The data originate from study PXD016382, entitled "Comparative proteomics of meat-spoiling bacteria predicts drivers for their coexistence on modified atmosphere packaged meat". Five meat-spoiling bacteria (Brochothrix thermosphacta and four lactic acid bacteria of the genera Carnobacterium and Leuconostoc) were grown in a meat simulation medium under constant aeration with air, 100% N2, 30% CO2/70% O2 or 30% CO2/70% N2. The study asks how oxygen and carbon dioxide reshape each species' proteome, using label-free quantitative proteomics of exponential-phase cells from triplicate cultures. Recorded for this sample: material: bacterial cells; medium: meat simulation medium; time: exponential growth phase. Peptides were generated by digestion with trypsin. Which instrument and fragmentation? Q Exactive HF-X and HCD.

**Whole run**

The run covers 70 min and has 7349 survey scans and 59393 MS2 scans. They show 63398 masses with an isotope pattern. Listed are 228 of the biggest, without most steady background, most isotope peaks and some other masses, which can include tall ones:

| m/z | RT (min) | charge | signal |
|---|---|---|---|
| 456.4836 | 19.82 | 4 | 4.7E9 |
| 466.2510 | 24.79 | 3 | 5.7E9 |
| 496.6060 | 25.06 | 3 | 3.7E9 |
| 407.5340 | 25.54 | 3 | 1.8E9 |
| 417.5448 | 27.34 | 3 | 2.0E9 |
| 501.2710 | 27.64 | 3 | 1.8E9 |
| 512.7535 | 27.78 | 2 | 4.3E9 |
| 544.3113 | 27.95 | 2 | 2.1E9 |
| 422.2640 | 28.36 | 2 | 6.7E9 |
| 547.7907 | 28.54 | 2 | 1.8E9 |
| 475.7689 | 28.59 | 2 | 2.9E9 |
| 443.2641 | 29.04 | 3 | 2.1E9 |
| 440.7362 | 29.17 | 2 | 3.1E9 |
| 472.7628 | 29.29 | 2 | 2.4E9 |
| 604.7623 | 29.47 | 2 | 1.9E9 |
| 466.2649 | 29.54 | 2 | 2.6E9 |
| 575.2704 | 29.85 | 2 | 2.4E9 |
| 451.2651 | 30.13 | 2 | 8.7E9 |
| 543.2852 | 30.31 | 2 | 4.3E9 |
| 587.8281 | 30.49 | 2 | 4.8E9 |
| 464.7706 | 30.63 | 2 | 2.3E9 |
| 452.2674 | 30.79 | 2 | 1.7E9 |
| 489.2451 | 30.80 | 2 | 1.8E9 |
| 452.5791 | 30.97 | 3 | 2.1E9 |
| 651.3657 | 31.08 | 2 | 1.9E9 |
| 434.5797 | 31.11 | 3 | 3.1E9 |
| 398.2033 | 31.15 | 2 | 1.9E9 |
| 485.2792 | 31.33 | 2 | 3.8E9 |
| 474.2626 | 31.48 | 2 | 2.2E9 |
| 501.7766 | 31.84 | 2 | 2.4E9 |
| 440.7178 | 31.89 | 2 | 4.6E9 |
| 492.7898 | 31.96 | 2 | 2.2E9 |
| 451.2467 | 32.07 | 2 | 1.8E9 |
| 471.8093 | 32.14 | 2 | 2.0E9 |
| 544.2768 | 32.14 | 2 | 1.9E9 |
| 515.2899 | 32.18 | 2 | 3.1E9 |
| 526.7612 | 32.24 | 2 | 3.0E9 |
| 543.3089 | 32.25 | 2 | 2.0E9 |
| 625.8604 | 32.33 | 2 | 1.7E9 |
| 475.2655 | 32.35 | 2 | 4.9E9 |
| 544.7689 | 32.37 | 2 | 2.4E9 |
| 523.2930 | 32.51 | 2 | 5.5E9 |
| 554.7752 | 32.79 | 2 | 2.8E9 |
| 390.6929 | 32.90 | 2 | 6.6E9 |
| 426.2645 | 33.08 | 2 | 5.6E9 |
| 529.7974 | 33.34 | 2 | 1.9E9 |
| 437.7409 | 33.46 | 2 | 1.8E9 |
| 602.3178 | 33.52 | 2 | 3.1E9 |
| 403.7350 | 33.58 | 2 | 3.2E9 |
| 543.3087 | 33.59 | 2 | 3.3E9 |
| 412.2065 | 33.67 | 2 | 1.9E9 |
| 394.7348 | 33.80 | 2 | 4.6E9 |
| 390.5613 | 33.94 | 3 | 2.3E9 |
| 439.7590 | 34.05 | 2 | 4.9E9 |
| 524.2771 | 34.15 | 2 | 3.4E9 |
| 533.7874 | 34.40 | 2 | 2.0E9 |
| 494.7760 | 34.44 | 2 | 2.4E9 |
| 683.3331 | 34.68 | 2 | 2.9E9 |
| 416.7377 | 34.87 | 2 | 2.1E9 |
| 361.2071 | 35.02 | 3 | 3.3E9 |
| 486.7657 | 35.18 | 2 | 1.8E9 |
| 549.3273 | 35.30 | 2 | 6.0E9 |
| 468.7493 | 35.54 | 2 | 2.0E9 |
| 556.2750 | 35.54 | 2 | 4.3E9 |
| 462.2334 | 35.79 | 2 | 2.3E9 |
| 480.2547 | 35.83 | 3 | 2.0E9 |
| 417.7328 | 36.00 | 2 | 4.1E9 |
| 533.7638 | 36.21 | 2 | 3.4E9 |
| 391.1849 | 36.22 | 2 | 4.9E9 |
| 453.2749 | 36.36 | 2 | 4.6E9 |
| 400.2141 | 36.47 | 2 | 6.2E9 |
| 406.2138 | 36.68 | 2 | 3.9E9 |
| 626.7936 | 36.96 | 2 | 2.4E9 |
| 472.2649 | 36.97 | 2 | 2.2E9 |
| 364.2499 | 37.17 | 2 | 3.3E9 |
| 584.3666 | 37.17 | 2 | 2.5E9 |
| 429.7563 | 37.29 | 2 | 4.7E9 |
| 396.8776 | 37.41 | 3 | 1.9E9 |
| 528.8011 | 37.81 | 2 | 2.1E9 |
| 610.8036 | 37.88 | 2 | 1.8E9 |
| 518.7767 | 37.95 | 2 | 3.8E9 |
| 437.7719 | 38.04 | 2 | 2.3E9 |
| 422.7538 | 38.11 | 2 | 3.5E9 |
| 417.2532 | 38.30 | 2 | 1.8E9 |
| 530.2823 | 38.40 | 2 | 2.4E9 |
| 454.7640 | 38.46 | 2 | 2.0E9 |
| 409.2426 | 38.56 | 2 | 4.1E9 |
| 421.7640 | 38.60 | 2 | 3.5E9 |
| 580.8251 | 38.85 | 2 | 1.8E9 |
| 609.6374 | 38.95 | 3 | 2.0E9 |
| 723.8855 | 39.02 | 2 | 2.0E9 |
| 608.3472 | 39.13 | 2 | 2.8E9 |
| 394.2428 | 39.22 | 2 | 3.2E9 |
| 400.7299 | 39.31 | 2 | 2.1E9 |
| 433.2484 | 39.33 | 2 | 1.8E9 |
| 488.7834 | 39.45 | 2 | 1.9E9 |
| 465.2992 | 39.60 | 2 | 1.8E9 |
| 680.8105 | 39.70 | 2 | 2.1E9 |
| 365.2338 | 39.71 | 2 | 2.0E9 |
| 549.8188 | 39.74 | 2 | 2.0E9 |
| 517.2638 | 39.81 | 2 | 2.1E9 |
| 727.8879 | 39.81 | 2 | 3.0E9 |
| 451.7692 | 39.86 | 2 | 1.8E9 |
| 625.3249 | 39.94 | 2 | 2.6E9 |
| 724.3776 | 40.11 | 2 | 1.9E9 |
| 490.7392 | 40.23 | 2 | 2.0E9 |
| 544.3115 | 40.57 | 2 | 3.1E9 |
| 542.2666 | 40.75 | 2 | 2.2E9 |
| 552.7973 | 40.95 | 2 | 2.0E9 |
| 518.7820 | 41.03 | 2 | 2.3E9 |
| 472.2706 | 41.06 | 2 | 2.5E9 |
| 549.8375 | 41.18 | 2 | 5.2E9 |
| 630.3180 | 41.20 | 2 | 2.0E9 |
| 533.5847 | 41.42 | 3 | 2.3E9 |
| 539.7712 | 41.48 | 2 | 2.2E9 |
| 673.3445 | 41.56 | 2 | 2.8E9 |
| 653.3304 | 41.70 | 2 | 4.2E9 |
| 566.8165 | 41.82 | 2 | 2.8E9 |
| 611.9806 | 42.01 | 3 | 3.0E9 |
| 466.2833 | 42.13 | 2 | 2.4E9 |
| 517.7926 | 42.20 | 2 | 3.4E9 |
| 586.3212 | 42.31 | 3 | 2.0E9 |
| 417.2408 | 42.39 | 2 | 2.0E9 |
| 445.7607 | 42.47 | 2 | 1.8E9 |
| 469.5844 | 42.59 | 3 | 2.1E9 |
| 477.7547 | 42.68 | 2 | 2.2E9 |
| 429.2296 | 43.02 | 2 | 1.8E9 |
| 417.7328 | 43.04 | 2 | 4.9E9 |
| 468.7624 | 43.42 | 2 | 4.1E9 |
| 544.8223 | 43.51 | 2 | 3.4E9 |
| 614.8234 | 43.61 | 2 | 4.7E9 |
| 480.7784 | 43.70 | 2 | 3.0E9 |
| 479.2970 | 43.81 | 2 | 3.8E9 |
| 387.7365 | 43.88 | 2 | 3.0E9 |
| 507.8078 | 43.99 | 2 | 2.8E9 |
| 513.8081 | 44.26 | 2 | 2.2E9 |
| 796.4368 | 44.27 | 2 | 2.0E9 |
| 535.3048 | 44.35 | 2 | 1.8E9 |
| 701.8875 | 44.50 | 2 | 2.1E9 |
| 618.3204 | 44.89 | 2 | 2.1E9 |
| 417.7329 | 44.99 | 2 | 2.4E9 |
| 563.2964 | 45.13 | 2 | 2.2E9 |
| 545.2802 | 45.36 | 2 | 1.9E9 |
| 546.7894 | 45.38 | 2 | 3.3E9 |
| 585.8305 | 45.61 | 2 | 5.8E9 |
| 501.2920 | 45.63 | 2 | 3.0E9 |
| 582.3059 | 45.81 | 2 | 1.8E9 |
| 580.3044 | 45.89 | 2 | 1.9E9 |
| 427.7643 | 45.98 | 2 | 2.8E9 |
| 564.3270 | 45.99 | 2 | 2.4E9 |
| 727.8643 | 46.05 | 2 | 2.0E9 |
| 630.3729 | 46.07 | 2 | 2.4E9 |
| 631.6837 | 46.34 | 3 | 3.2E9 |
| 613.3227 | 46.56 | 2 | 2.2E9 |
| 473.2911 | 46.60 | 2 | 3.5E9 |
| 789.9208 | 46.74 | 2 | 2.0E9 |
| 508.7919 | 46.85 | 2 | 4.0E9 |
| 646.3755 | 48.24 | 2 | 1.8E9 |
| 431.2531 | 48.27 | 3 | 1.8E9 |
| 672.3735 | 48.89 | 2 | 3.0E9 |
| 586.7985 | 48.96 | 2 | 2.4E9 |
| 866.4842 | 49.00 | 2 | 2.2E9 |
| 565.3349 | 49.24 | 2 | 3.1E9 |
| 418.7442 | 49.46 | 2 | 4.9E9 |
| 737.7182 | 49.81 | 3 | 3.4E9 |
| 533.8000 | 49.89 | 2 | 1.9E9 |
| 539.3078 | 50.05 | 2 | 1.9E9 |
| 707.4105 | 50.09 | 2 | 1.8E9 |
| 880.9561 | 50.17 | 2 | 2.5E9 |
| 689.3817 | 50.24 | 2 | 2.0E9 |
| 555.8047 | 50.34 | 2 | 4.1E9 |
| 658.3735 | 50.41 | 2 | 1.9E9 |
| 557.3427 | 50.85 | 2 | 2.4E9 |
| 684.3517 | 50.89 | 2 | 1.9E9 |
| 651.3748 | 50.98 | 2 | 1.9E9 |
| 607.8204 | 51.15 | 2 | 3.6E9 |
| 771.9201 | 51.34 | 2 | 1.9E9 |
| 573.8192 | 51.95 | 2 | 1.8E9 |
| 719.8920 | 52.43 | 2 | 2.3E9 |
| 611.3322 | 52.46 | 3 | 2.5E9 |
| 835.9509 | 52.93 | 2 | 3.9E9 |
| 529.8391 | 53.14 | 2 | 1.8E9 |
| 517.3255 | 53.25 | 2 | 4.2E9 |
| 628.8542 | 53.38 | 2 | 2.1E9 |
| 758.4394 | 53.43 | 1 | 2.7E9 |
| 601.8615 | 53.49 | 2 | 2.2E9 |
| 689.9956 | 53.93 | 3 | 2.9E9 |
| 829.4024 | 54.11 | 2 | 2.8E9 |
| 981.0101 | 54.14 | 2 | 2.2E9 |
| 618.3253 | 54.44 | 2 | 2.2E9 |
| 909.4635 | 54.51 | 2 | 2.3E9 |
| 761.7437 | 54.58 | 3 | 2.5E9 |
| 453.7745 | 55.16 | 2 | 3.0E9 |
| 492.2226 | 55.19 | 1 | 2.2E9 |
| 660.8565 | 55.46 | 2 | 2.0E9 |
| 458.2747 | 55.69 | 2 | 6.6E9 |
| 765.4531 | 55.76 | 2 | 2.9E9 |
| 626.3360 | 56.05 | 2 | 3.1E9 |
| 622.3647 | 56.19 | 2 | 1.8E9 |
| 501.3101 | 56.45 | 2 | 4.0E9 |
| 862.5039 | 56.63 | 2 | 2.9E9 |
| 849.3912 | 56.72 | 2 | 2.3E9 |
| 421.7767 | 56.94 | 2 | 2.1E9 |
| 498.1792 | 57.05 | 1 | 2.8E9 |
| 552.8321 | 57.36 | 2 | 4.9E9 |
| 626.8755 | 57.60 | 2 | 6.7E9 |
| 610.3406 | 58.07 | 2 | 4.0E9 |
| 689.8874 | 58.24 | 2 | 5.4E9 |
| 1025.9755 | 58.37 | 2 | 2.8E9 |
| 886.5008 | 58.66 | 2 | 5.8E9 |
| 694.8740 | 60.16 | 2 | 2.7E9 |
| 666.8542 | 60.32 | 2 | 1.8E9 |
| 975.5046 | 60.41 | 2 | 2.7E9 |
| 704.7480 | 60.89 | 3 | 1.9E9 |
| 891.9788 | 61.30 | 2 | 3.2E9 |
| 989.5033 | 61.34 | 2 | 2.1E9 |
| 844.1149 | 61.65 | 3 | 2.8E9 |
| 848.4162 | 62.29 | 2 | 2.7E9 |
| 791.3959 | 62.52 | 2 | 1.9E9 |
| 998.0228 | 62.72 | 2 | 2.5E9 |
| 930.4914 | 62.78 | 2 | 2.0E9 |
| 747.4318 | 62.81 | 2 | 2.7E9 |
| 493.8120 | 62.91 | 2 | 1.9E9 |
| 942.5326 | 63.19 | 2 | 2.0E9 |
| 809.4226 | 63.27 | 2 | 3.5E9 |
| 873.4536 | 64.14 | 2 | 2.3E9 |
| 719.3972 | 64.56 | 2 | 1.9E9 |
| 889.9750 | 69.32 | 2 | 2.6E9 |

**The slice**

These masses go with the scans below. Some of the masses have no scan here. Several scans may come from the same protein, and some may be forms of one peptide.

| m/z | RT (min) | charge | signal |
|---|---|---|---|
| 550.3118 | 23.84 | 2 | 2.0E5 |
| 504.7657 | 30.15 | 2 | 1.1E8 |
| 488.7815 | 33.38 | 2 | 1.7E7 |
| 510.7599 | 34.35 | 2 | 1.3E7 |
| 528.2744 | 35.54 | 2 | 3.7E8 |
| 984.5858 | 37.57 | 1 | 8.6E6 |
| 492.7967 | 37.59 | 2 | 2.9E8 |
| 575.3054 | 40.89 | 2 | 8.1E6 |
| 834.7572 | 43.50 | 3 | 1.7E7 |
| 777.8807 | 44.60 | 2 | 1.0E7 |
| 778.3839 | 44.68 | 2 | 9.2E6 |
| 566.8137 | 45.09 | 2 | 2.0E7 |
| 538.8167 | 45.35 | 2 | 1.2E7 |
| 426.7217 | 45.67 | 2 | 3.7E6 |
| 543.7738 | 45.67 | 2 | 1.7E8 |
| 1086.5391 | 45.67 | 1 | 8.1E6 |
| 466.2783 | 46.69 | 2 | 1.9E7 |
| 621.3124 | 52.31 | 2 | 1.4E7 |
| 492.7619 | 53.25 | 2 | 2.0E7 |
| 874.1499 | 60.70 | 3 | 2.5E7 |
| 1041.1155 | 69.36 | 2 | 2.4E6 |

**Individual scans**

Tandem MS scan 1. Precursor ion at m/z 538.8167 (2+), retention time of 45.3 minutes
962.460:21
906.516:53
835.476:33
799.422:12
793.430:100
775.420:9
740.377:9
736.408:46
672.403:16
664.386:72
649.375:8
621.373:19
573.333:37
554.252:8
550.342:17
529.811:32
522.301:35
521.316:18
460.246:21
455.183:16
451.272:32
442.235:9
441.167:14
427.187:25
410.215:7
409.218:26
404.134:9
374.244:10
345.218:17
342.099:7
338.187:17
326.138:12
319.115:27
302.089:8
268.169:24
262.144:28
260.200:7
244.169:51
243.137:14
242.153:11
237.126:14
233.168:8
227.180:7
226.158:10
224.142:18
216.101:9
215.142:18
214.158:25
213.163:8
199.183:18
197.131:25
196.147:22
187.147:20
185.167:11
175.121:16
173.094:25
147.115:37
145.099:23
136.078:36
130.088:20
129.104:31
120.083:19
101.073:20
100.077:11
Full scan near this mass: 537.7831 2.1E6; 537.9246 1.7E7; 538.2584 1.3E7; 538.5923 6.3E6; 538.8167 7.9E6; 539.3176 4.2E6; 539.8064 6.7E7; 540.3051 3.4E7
What each peak is:
  147.12 y1 +K
  260.20 y2 +L
  374.24 y3 +N
  521.32 y4 +F
  649.38 y5 +Q
  736.41 y6 +S
  835.48 y7 +V
  242.15 b2 +QL
  129.10 y1-H2O
  130.09 y1-NH3
  224.14 b2-H2O
  799.42 b7-H2O
  101.07 a1
  214.16 a2
  529.81 prec-H2O++
  120.08 F immonium
Best match: QLVSQFNLK - almost certain, 99%
Source protein: LacI family DNA-binding transcriptional regulator (C122C_0556, A0A9Q3SY23)

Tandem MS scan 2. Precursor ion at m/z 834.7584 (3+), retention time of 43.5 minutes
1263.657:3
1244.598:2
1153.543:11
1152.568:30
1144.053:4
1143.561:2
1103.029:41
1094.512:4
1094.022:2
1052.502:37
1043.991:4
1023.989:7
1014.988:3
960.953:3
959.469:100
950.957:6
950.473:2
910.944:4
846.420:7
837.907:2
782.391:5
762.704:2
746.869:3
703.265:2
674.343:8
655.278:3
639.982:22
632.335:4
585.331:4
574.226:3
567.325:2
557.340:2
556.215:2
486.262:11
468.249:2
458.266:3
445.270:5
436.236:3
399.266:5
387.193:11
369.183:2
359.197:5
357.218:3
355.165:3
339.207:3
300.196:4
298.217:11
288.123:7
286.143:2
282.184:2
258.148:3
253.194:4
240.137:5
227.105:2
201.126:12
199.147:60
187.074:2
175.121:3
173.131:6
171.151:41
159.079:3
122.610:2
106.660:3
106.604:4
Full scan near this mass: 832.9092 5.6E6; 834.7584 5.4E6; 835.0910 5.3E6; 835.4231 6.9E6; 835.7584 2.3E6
What each peak is:
  175.12 y1 +R
  445.27 y3 +NR
  674.34 y5 +ND
  1263.66 y10
  632.34 y10++
  746.87 y12++ +ND
  782.39 y13++ +A
  846.42 y14++ +Q
  910.94 y15++ +E
  959.47 y16++ +P
  1023.99 y17++ +E
  1052.50 y18++ +G
  1103.03 y19++ +T
  1152.57 y20++ +V
  199.15 b2 +VV
  298.22 b3 +V
  399.27 b4 +T
  585.33 b6 +GE
  837.91 y14-NH3++
  950.47 y16-H2O++
  950.96 y16-NH3++
  1014.99 y17-H2O++
  1043.99 y18-NH3++
  1094.02 y19-H2O++
  1094.51 y19-NH3++
  1143.56 y20-H2O++
  1144.05 y20-NH3++
  567.33 b6-H2O
  171.15 a2
  557.34 a6
  159.08 internal TG
  173.13 internal VT-CO
  187.07 internal GE
  201.13 internal VT
  227.11 internal EP
  240.14 internal VTG-H2O
  258.15 internal VTG
  282.18 internal VVT-H2O
  288.12 internal TGE
  300.20 internal VVT
  355.17 internal PEQ
  357.22 internal VVTG
  387.19 internal VTGE
  655.28 internal PEQAND
Best match: VVVTGEPEQANDVLYVDNDNRR - almost certain, 99%
Source protein: LacI family DNA-binding transcriptional regulator (C122C_0556, A0A9Q3SY23)

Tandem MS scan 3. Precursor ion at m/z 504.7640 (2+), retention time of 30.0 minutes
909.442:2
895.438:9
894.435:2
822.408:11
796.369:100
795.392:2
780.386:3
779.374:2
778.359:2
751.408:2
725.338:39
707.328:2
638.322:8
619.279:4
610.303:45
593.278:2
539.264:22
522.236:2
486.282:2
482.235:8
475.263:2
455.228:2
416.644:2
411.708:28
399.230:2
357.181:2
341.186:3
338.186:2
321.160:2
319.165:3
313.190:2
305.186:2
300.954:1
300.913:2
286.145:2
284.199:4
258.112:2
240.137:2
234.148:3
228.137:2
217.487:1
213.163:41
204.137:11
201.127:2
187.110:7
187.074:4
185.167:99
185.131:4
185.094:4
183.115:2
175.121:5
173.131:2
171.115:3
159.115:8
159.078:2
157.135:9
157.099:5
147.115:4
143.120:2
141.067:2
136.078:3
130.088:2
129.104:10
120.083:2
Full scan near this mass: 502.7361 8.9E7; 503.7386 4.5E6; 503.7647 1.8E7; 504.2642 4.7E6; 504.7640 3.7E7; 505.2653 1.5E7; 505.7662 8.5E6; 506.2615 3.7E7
What each peak is:
  175.12 y1 +R
  338.19 y2 +Y
  539.26 y5 +GGS
  610.30 y6 +A
  796.37 y8 +AD
  895.44 y9 +V
  213.16 b2 +LV
  284.20 b3 +A
  399.23 b4 +D
  321.16 y2-NH3
  522.24 y5-NH3
  593.28 y6-NH3
  778.36 y8-H2O
  185.17 a2
  143.12 internal VA-CO
  159.08 internal AD-CO
  171.12 internal VA
  187.07 internal AD
  258.11 internal ADA
  286.15 internal VAD
  357.18 internal VADA
  136.08 Y immonium
Best match: LVADAGGSYR - almost certain, 99%
Source protein: Gluconate:H+ symporter (KIJ12_03350, A0A9Q3XSM6)

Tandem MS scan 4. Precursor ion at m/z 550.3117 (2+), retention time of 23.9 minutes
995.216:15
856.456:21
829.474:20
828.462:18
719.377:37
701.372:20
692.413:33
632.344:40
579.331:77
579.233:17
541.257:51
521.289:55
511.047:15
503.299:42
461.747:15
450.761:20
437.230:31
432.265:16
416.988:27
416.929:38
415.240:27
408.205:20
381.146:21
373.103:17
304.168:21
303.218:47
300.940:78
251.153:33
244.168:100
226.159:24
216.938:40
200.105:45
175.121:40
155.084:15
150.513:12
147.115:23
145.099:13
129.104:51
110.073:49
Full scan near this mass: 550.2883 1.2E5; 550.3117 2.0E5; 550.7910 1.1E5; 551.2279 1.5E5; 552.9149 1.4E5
What each peak is:
  147.12 y1 +K
  244.17 y2 +P
  579.33 y5 +PTH
  692.41 y6 +L
  829.47 y7 +H
  415.24 y7++
  450.76 y8++ +A
  200.11 b2 +AQ
  408.21 b4 +AH
  521.29 b5 +L
  719.38 b7 +PT
  856.46 b8 +H
  129.10 y1-H2O
  226.16 y2-H2O
  701.37 b7-H2O
  828.46 a8
  251.15 internal HL
  110.07 H immonium
Best match: AQAHLPTHPK - almost certain, 99%
Source protein: LacI family DNA-binding transcriptional regulator (C122C_0556, A0A9Q3SY23)

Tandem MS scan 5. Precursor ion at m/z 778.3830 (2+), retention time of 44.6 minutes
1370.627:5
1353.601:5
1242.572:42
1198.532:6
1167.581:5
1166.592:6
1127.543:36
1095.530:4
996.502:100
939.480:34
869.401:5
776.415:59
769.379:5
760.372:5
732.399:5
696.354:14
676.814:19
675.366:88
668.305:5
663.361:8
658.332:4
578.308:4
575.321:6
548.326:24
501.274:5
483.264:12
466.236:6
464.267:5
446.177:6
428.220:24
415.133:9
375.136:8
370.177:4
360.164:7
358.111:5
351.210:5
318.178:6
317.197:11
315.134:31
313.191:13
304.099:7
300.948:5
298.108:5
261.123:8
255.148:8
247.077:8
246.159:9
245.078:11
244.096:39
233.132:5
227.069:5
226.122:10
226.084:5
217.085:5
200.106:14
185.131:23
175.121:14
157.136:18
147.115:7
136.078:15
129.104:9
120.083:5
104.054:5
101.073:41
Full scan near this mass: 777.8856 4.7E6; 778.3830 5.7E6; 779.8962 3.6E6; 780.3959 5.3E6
What each peak is:
  175.12 y1 +R
  246.16 y2 +A
  317.20 y3 +A
  464.27 y4 +F
  578.31 y5 +N
  675.37 y6 +P
  776.42 y7 +T
  939.48 y8 +Y
  996.50 y9 +G
  1127.54 y10 +M
  1242.57 y11 +D
  1370.63 y12 +Q
  185.13 b2 +IA
  313.19 b3 +Q
  428.22 b4 +D
  1353.60 y12-NH3
  676.81 y12-H2O++
  157.14 a2
  200.11 internal AQ
  244.10 internal QD
  247.08 internal DM
  304.10 internal DMG
  315.13 internal AQD
  375.14 internal QDM
  446.18 internal AQDM
  101.07 Q immonium
  104.05 M immonium
  120.08 F immonium
  136.08 Y immonium
Best match: IAQDMGYTPNFAAR via the M+1 peak - almost certain, 99%
Source protein: LacI family DNA-binding transcriptional regulator (C122C_0556, A0A9Q3SY23)

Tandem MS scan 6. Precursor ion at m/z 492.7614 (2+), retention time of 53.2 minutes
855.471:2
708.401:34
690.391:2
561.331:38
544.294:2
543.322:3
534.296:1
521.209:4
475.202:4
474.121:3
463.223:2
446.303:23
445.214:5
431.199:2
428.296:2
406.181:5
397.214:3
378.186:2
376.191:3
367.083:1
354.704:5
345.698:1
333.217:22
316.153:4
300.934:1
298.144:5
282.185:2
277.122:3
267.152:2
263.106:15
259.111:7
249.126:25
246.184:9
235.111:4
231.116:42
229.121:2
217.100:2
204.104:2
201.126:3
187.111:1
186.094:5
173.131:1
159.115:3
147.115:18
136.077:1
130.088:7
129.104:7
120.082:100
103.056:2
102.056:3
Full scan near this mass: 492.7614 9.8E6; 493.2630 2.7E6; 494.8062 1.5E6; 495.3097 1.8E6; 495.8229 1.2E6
What each peak is:
  147.12 y1 +K
  246.18 y2 +V
  333.22 y3 +S
  446.30 y4 +L
  561.33 y5 +D
  708.40 y6 +F
  354.70 y6++
  855.47 y7 +F
  277.12 b2 +EF
  129.10 y1-H2O
  130.09 y1-NH3
  428.30 y4-H2O
  543.32 y5-H2O
  690.39 y6-H2O
  345.70 y6-H2O++
  259.11 b2-H2O
  406.18 b3-H2O
  521.21 b4-H2O
  102.06 a1
  249.13 a2
  159.12 internal SV-CO
  173.13 internal LS-CO
  187.11 internal SV
  201.13 internal LS
  229.12 internal DL
  235.11 internal FD-CO
  263.11 internal FD
  298.14 internal DLS-H2O
  316.15 internal DLS
  376.19 internal FDL
  463.22 internal FDLS
  120.08 F immonium
Best match: EFFDLSVK - almost certain, 99%
Source protein: Gluconate:H+ symporter (KIJ12_03350, A0A9Q3XSM6)

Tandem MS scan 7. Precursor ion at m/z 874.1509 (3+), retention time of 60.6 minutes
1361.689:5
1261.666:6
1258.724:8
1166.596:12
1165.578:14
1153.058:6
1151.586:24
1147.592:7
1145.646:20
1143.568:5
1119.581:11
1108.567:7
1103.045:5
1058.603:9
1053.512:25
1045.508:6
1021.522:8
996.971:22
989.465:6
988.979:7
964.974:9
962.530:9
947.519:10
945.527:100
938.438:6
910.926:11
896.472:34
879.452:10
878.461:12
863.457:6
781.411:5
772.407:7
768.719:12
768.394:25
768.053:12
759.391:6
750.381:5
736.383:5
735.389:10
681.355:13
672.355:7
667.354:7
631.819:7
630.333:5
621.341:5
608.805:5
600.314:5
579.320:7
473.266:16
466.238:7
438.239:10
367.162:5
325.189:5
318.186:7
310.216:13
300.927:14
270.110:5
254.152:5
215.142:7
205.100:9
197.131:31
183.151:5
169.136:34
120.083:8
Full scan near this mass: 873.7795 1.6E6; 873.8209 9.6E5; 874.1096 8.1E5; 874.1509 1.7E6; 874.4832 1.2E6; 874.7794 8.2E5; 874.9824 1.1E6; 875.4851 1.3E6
What each peak is:
  621.34 y5
  735.39 y6 +N
  945.53 y8 +PI
  473.27 y8++
  1058.60 y9 +L
  1145.65 y10 +S
  1258.72 y11 +L
  896.47 b8
  1108.57 b10 +PD
  1165.58 b11 +G
  631.82 b12++ +P
  1361.69 b13 +V
  681.36 b13++
  781.41 b15++ +LS
  878.46 b8-H2O
  879.45 b8-NH3
  672.36 b13-H2O++
  772.41 b15-H2O++
  215.14 a2
  169.14 internal PV-CO
  197.13 internal PV
  205.10 internal GF
  254.15 internal GPV
  270.11 internal PDG
  310.22 internal PVL
  318.19 internal IGF
  325.19 internal PIN
  367.16 internal PDGP
  579.32 internal PDGPVL
  120.08 F immonium
Best match: EIGFHLAQPDGPVLSLPINFQAQK via the M+1 peak - highly likely, 90%
Source protein: LacI family DNA-binding transcriptional regulator (C122C_0556, A0A9Q3SY23)

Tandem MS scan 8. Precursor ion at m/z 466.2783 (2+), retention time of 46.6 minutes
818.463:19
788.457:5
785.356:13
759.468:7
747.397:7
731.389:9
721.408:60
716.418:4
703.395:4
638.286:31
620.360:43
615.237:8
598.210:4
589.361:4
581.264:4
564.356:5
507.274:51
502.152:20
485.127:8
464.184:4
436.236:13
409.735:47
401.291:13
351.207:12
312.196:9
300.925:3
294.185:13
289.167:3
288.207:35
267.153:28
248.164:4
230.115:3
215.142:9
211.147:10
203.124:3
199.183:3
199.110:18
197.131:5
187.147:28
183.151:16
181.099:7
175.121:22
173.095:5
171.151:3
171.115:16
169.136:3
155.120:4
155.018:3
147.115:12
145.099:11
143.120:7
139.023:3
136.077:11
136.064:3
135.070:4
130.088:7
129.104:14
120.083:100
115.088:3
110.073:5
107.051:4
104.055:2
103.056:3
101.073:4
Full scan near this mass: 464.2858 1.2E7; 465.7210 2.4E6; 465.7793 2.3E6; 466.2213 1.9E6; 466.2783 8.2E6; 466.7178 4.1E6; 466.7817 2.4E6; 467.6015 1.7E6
What each peak is:
  175.12 y1 +R
  289.17 y2 +N
  436.24 y3 +F
  507.27 y4 +A
  620.36 y5 +I
  721.41 y6 +T
  818.46 y7 +P
  409.74 y7++
  211.15 b2 +LP
  312.20 b3 +T
  703.40 y6-H2O
  294.19 b3-H2O
  183.15 a2
  171.12 internal PT-CO
  181.10 internal PT-H2O
  187.15 internal TI-CO
  197.13 internal TI-H2O
  199.11 internal PT
  215.14 internal TI
  120.08 F immonium
Best match: LPTIAFNR - almost certain, 99%
Source protein: LacI family DNA-binding transcriptional regulator (C122C_0556, A0A9Q3SY23)

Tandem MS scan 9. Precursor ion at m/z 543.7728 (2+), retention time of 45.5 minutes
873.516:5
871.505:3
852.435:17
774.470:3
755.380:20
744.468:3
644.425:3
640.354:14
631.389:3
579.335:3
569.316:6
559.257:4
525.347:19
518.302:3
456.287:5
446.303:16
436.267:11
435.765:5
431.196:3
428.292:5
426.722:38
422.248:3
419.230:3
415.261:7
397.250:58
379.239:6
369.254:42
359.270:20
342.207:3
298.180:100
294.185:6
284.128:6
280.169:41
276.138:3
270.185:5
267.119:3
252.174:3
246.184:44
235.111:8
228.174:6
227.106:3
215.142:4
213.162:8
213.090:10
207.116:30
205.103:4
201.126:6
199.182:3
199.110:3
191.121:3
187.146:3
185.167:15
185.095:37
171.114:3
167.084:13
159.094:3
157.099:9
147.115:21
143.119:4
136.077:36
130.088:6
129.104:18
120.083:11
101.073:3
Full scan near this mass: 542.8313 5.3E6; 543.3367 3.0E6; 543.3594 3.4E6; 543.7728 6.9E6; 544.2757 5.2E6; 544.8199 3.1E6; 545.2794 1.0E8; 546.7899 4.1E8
What each peak is:
  147.12 y1 +K
  294.19 y2 +F
  422.25 y3 +Q
  569.32 y4 +F
  640.35 y5 +A
  755.38 y6 +D
  852.44 y7 +P
  426.72 y7++
  235.11 b2 +YA
  129.10 y1-H2O
  130.09 y1-NH3
  207.12 a2
  284.13 internal APD
  431.20 internal PDAF
  559.26 internal PDAFQ
  101.07 Q immonium
  120.08 F immonium
  136.08 Y immonium
Best match: YAPDAFQFK - almost certain, 99%
Source protein: Gluconate:H+ symporter (KIJ12_03350, A0A9Q3XSM6)

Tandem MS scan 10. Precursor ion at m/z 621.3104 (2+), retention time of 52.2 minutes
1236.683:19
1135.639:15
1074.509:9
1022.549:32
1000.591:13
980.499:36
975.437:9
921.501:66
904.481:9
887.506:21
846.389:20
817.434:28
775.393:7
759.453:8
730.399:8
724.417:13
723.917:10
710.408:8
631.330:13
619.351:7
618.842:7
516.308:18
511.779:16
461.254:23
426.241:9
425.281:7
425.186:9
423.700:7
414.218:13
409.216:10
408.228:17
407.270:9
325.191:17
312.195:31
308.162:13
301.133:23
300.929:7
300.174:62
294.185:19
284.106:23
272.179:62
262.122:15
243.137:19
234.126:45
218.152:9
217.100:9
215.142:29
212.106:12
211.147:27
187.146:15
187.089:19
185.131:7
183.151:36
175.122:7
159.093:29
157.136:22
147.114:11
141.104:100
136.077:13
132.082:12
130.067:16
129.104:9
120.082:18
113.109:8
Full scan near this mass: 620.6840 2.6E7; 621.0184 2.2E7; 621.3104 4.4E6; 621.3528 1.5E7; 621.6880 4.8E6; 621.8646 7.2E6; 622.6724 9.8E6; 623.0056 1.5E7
What each peak is:
  175.12 y1 +R
  631.33 y5
  730.40 y6 +V
  817.43 y7 +S
  409.22 y7++
  980.50 y8 +Y
  262.12 b2 +NF
  425.19 b3 +Y
  234.13 a2
  120.08 F immonium
  136.08 Y immonium
Best match: NFYSVDMLPR - almost certain, 99%
Source protein: LacI family DNA-binding transcriptional regulator (C122C_0556, A0A9Q3SY23)
Another precursor seems to contribute: IWNPLTITPNGHANLAK (3+), giving y1 147.11, y2 218.15, b2 300.17, b3 414.22, y7 710.41, y9 921.50, y10 1022.55, y11 1135.64, y12 1236.68

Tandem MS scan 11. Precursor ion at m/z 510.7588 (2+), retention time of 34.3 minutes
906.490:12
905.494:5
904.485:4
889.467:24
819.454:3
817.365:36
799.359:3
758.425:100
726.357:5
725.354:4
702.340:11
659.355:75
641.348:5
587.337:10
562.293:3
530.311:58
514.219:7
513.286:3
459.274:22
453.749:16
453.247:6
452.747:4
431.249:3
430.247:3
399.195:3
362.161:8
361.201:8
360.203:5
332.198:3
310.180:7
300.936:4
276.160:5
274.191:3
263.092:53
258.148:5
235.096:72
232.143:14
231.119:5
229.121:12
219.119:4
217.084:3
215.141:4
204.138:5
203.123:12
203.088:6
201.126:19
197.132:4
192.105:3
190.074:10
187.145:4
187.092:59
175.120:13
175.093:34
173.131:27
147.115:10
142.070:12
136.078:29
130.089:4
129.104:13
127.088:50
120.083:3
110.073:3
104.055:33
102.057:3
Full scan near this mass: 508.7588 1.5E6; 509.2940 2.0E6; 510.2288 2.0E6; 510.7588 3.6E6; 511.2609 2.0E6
What each peak is:
  175.12 y1 +R
  274.19 y2 +V
  459.27 y4 +GQ
  530.31 y5 +A
  659.36 y6 +E
  758.43 y7 +V
  889.47 y8 +M
  263.09 b2 +MM
  362.16 b3 +V
  513.29 y5-NH3
  641.35 y6-H2O
  235.10 a2
  201.13 internal VE-CO
  203.12 internal MV-CO
  229.12 internal VE
  231.12 internal MV
  102.06 E immonium
  104.06 M immonium
Best match: MMVEAGQVR - almost certain, 99%
Source protein: LacI family DNA-binding transcriptional regulator (C122C_0556, A0A9Q3SY23)

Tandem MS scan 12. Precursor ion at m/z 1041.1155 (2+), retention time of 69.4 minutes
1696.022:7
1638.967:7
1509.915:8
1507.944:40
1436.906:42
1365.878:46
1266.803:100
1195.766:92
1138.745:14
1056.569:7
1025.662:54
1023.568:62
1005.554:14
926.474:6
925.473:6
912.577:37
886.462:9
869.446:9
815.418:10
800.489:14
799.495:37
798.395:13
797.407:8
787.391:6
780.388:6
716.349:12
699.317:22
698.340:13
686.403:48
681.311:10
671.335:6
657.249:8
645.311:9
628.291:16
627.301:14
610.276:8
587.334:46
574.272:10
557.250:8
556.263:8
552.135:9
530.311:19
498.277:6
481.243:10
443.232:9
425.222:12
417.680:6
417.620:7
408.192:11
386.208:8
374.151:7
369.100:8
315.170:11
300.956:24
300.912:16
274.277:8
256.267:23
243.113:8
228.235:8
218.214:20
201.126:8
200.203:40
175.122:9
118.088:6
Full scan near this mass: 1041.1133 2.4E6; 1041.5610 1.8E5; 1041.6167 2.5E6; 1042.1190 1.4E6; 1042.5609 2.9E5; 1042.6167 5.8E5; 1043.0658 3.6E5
What each peak is:
  175.12 y1 +R
  530.31 y6
  587.33 y7 +G
  686.40 y8 +V
  799.50 y9 +I
  912.58 y10 +L
  1025.66 y11 +L
  1138.75 y12 +I
  1195.77 y13 +G
  1266.80 y14 +A
  1365.88 y15 +V
  1436.91 y16 +A
  1507.94 y17 +A
  1696.02 y19 +GM
  201.13 b2 +SL
  315.17 b3 +N
  386.21 b4 +A
  443.23 b5 +G
  574.27 b6 +M
  645.31 b7 +A
  716.35 b8 +A
  815.42 b9 +V
  886.46 b10 +A
  1056.57 b12 +GI
  425.22 b5-H2O
  556.26 b6-H2O
  557.25 b6-NH3
  627.30 b7-H2O
  628.29 b7-NH3
  698.34 b8-H2O
  699.32 b8-NH3
  797.41 b9-H2O
  798.40 b9-NH3
  925.47 b11-H2O
  243.11 internal NAG
  374.15 internal NAGM
  926.47 b11-H2O isotope
Best match: SLNAGMAAVAGILLIVGGGGALR - almost certain, 99%
Source protein: Gluconate:H+ symporter (KIJ12_03350, A0A9Q3XSM6)

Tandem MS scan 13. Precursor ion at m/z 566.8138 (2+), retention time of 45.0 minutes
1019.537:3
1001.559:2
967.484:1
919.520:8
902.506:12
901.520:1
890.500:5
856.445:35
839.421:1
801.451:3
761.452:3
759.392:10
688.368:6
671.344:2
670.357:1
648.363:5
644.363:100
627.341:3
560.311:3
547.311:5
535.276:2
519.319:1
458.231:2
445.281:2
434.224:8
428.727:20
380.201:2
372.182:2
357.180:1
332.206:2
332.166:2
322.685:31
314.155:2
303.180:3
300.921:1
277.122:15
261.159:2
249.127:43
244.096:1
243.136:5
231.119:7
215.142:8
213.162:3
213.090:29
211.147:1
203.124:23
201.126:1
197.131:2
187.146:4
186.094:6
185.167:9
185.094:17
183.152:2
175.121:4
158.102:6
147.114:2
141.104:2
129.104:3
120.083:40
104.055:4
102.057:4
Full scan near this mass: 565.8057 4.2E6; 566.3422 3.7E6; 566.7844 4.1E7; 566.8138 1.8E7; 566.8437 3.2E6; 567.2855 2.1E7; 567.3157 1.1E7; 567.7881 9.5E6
What each peak is:
  147.11 y1 +K
  261.16 y2 +N
  445.28 y4 +IA
  560.31 y5 +D
  688.37 y6 +Q
  801.45 y7 +I
  902.51 y8 +T
  231.12 b2 +MV
  332.17 b3 +T
  129.10 y1-H2O
  670.36 y6-H2O
  671.34 y6-NH3
  314.16 b3-H2O
  203.12 a2
  104.06 M immonium
Best match: MVTIQDIANK - highly likely, 90%
Source protein: LacI family DNA-binding transcriptional regulator (C122C_0556, A0A9Q3SY23)
Another precursor seems to contribute: FEPDPLMQR (2+), giving y1 175.12, b2 277.12, y2 303.18, y3 434.22, y4 547.31, y5 644.36, y6 759.39, y7 856.45

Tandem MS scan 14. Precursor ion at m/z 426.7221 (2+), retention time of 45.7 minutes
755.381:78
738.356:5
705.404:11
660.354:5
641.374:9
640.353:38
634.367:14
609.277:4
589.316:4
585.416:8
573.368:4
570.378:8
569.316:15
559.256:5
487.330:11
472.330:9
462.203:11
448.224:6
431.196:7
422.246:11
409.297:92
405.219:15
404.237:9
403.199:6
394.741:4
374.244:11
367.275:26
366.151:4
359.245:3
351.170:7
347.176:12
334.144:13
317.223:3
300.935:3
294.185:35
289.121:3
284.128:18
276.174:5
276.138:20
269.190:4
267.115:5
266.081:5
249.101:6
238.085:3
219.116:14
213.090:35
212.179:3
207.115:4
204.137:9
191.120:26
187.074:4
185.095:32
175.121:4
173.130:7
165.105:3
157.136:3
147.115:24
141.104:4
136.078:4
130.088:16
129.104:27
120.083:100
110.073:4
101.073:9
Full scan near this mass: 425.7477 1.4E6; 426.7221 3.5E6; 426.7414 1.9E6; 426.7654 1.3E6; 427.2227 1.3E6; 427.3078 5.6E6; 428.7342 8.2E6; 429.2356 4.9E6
Against scan 9, the neutral mass is about 234.10 Da lighter. The two peak together, so the shorter may have broken off the longer in the ion source. Shared peaks include that scan's y1, y2, y3, y4, y5 and y6.
What each peak is:
  147.12 y1 +K
  294.19 y2 +F
  422.25 y3 +Q
  569.32 y4 +F
  640.35 y5 +A
  755.38 y6 +D
  213.09 b2 +PD
  284.13 b3 +A
  431.20 b4 +F
  559.26 b5 +Q
  129.10 y1-H2O
  130.09 y1-NH3
  276.17 y2-H2O
  404.24 y3-H2O
  405.22 y3-NH3
  738.36 y6-NH3
  185.10 a2
  187.07 internal DA
  191.12 internal AF-CO
  219.12 internal AF
  276.14 internal FQ
  334.14 internal DAF
  347.18 internal AFQ
  462.20 internal DAFQ
  101.07 Q immonium
  120.08 F immonium
Best match: PDAFQFK - almost certain, 99%
Source protein: Gluconate:H+ symporter (KIJ12_03350, A0A9Q3XSM6)

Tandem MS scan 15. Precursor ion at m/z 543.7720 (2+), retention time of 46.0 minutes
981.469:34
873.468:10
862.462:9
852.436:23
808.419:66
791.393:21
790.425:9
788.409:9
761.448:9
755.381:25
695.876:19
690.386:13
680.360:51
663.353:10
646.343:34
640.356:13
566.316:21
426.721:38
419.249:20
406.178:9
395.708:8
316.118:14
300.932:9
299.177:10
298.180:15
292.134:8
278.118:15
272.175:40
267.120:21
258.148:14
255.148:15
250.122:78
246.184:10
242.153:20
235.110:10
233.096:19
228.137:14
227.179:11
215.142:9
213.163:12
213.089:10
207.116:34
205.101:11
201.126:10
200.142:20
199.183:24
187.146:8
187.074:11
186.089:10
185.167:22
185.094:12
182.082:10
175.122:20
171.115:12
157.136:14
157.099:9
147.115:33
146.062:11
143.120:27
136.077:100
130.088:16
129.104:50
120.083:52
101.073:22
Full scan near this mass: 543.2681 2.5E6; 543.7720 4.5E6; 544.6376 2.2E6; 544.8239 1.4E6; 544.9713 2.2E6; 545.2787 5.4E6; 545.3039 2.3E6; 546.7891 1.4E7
What each peak is:
  175.12 y1 +R
  272.18 y2 +P
  419.25 y3 +F
  566.32 y4 +F
  680.36 y5 +N
  808.42 y6 +Q
  278.12 b2 +NY
  406.18 b3 +Q
  255.15 y2-NH3
  791.39 y6-NH3
  250.12 a2
  101.07 Q immonium
  120.08 F immonium
  136.08 Y immonium
Best match: NYQNFFPR via the M+1 peak - highly likely, 85%; else YAPDAFQFK - less likely, 10%

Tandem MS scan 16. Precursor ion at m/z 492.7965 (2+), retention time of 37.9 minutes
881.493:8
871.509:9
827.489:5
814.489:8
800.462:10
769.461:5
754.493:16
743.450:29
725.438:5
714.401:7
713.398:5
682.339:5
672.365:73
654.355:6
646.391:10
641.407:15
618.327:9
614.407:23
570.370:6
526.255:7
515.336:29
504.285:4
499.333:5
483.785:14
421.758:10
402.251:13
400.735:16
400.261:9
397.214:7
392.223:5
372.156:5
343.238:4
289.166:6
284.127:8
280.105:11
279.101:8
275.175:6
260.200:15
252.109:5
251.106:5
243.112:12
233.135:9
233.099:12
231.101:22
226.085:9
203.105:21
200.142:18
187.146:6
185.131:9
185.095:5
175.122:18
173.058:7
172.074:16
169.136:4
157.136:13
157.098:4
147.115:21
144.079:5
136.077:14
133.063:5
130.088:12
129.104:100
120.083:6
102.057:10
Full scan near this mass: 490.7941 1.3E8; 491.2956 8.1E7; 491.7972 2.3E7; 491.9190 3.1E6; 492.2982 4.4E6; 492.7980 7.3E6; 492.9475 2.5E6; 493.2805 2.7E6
What each peak is:
  147.12 y1 +K
  343.24 y3 +PV
  400.26 y4 +G
  499.33 y5 +V
  570.37 y6 +A
  641.41 y7 +A
  754.49 y8 +I
  231.10 b2 +TE
  129.10 y1-H2O
  130.09 y1-NH3
  397.21 b4-H2O
  203.11 a2
  102.06 E immonium
Best match: TEIAAVGPVK - almost certain, 99%
Source protein: Gluconate:H+ symporter (KIJ12_03350, A0A9Q3XSM6)

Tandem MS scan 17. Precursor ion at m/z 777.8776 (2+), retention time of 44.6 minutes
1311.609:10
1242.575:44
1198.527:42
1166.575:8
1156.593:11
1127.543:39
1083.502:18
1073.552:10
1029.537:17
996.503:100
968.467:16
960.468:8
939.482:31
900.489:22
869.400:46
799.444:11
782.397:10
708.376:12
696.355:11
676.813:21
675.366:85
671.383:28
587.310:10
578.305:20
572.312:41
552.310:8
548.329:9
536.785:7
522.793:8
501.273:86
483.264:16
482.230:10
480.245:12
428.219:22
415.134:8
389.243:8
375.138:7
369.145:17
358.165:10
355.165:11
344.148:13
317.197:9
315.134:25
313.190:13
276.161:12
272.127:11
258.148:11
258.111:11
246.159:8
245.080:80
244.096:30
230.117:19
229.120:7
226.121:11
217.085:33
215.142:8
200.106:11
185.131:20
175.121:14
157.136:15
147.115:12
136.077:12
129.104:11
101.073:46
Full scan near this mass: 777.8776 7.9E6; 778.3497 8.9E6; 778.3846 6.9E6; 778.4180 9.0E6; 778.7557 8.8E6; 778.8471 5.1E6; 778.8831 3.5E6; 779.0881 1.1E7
What each peak is:
  175.12 y1 +R
  246.16 y2 +A
  317.20 y3 +A
  675.37 y6 +PNF
  939.48 y8 +YT
  996.50 y9 +G
  1127.54 y10 +M
  1242.58 y11 +D
  185.13 b2 +IA
  313.19 b3 +Q
  428.22 b4 +D
  676.81 y12-H2O++
  157.14 a2
  315.13 internal AQD
  375.14 internal QDM
  101.07 Q immonium
  136.08 Y immonium
Best match: IAQDMGYTPNFAAR - highly likely, 90%
Source protein: LacI family DNA-binding transcriptional regulator (C122C_0556, A0A9Q3SY23)
Another precursor seems to contribute: DEIDDVSDDYIEK (2+), giving y1 147.12, b2 245.08, y2 276.16, b3 358.17, y3 389.24, y4 552.31, y7 869.40, y8 968.47, y9 1083.50, y10 1198.53, y11 1311.61

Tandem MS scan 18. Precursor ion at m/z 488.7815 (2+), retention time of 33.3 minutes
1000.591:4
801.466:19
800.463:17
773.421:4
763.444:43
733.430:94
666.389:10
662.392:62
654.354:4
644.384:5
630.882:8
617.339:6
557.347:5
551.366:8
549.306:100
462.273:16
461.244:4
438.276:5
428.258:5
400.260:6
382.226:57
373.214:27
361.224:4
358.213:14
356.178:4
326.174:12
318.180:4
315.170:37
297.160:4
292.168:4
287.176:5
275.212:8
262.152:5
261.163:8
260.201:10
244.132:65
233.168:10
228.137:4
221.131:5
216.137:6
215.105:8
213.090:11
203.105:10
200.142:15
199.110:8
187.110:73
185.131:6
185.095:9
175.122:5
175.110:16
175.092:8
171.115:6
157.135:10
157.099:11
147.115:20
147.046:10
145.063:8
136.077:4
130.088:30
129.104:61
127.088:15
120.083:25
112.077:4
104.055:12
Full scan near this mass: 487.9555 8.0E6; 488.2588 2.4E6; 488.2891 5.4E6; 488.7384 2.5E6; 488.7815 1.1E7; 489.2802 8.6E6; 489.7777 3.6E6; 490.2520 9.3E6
What each peak is:
  175.12 y1 +R
  262.15 y2 +S
  361.22 y3 +V
  462.27 y4 +T
  549.31 y5 +S
  662.39 y6 +I
  733.43 y7 +A
  145.06 b2 +SG
  244.13 b3 +V
  315.17 b4 +A
  428.26 b5 +I
  644.38 y6-H2O
  358.21 y7-H2O++
  297.16 b4-H2O
  216.14 a3
  287.18 a4
  400.26 a5
  228.14 internal GVA
  373.21 internal AIST
Best match: SGVAISTVSR - almost certain, 99%
Source protein: LacI family DNA-binding transcriptional regulator (C122C_0556, A0A9Q3SY23)

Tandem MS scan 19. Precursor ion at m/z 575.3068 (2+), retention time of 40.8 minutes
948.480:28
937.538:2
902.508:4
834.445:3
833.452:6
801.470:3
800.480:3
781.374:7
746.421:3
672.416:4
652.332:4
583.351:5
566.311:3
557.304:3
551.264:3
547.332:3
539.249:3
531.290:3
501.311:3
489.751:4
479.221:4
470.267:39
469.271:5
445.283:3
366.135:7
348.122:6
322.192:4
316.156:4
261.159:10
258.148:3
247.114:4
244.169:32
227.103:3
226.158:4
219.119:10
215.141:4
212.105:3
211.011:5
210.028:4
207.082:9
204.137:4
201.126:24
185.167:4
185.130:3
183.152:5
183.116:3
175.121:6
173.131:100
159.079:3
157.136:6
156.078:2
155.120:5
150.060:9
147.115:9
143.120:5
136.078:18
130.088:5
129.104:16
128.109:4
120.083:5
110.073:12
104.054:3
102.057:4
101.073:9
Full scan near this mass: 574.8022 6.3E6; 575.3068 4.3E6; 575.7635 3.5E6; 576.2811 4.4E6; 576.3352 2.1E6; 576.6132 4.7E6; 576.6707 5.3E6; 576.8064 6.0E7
What each peak is:
  147.12 y1 +K
  261.16 y2 +N
  445.28 y4 +IA
  902.51 y8
  247.11 b2 +M[+15.9949]V
  129.10 y1-H2O
  130.09 y1-NH3
  183.12 b2-CH4SO
  219.12 a2
  101.07 Q immonium
  104.05 M immonium
Best match: M[+15.9949]VTIQDIANK via the M+1 peak - about even, 40%
Source protein: LacI family DNA-binding transcriptional regulator (C122C_0556, A0A9Q3SY23), if the peptide is right

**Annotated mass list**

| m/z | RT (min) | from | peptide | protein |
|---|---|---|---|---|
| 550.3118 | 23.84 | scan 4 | AQAHLPTHPK | LacI family DNA-binding transcriptional regulator (A0A9Q3SY23) |
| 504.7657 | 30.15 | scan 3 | LVADAGGSYR | Gluconate:H+ symporter (A0A9Q3XSM6) |
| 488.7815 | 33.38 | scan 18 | SGVAISTVSR | LacI family DNA-binding transcriptional regulator (A0A9Q3SY23) |
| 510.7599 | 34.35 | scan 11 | MMVEAGQVR | LacI family DNA-binding transcriptional regulator (A0A9Q3SY23) |
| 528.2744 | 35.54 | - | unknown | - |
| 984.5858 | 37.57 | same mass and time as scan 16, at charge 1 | TEIAAVGPVK | Gluconate:H+ symporter (A0A9Q3XSM6) |
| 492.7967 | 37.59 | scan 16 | TEIAAVGPVK | Gluconate:H+ symporter (A0A9Q3XSM6) |
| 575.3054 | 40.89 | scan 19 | M[+15.9949]VTIQDIANK via the M+1 peak (only a guess) | LacI family DNA-binding transcriptional regulator (A0A9Q3SY23), if the peptide is right |
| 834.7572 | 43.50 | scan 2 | VVVTGEPEQANDVLYVDNDNRR | LacI family DNA-binding transcriptional regulator (A0A9Q3SY23) |
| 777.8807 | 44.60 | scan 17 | IAQDMGYTPNFAAR | LacI family DNA-binding transcriptional regulator (A0A9Q3SY23) |
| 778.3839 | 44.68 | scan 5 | IAQDMGYTPNFAAR via the M+1 peak | LacI family DNA-binding transcriptional regulator (A0A9Q3SY23) |
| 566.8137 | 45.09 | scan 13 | MVTIQDIANK | LacI family DNA-binding transcriptional regulator (A0A9Q3SY23) |
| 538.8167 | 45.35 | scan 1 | QLVSQFNLK | LacI family DNA-binding transcriptional regulator (A0A9Q3SY23) |
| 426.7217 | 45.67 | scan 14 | PDAFQFK | Gluconate:H+ symporter (A0A9Q3XSM6) |
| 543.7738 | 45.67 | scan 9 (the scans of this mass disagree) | YAPDAFQFK | Gluconate:H+ symporter (A0A9Q3XSM6) |
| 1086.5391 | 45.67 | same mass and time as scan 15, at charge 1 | NYQNFFPR via the M+1 peak | - |
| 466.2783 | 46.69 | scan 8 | LPTIAFNR | LacI family DNA-binding transcriptional regulator (A0A9Q3SY23) |
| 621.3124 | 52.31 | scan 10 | NFYSVDMLPR | LacI family DNA-binding transcriptional regulator (A0A9Q3SY23) |
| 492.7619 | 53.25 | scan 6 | EFFDLSVK | Gluconate:H+ symporter (A0A9Q3XSM6) |
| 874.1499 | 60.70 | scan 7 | EIGFHLAQPDGPVLSLPINFQAQK via the M+1 peak | LacI family DNA-binding transcriptional regulator (A0A9Q3SY23) |
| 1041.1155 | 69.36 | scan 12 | SLNAGMAAVAGILLIVGGGGALR | Gluconate:H+ symporter (A0A9Q3XSM6) |

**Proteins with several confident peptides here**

- Scans 1, 2, 4, 5, 7, 8, 10, 11, 13, 17 and 18: 10 peptides of LacI family DNA-binding transcriptional regulator (C122C_0556, A0A9Q3SY23). These scans cover residues 1-20, 39-52, 114-122, 146-167, 175-183, 201-224, 255-272 and 282-291 of its 331 residues. Scan 19 may belong here too.
- Scans 3, 6, 9, 12, 14 and 16: 6 peptides of Gluconate:H+ symporter (KIJ12_03350, A0A9Q3XSM6). These scans cover residues 76-85, 202-220, 305-327 and 424-431 of its 460 residues.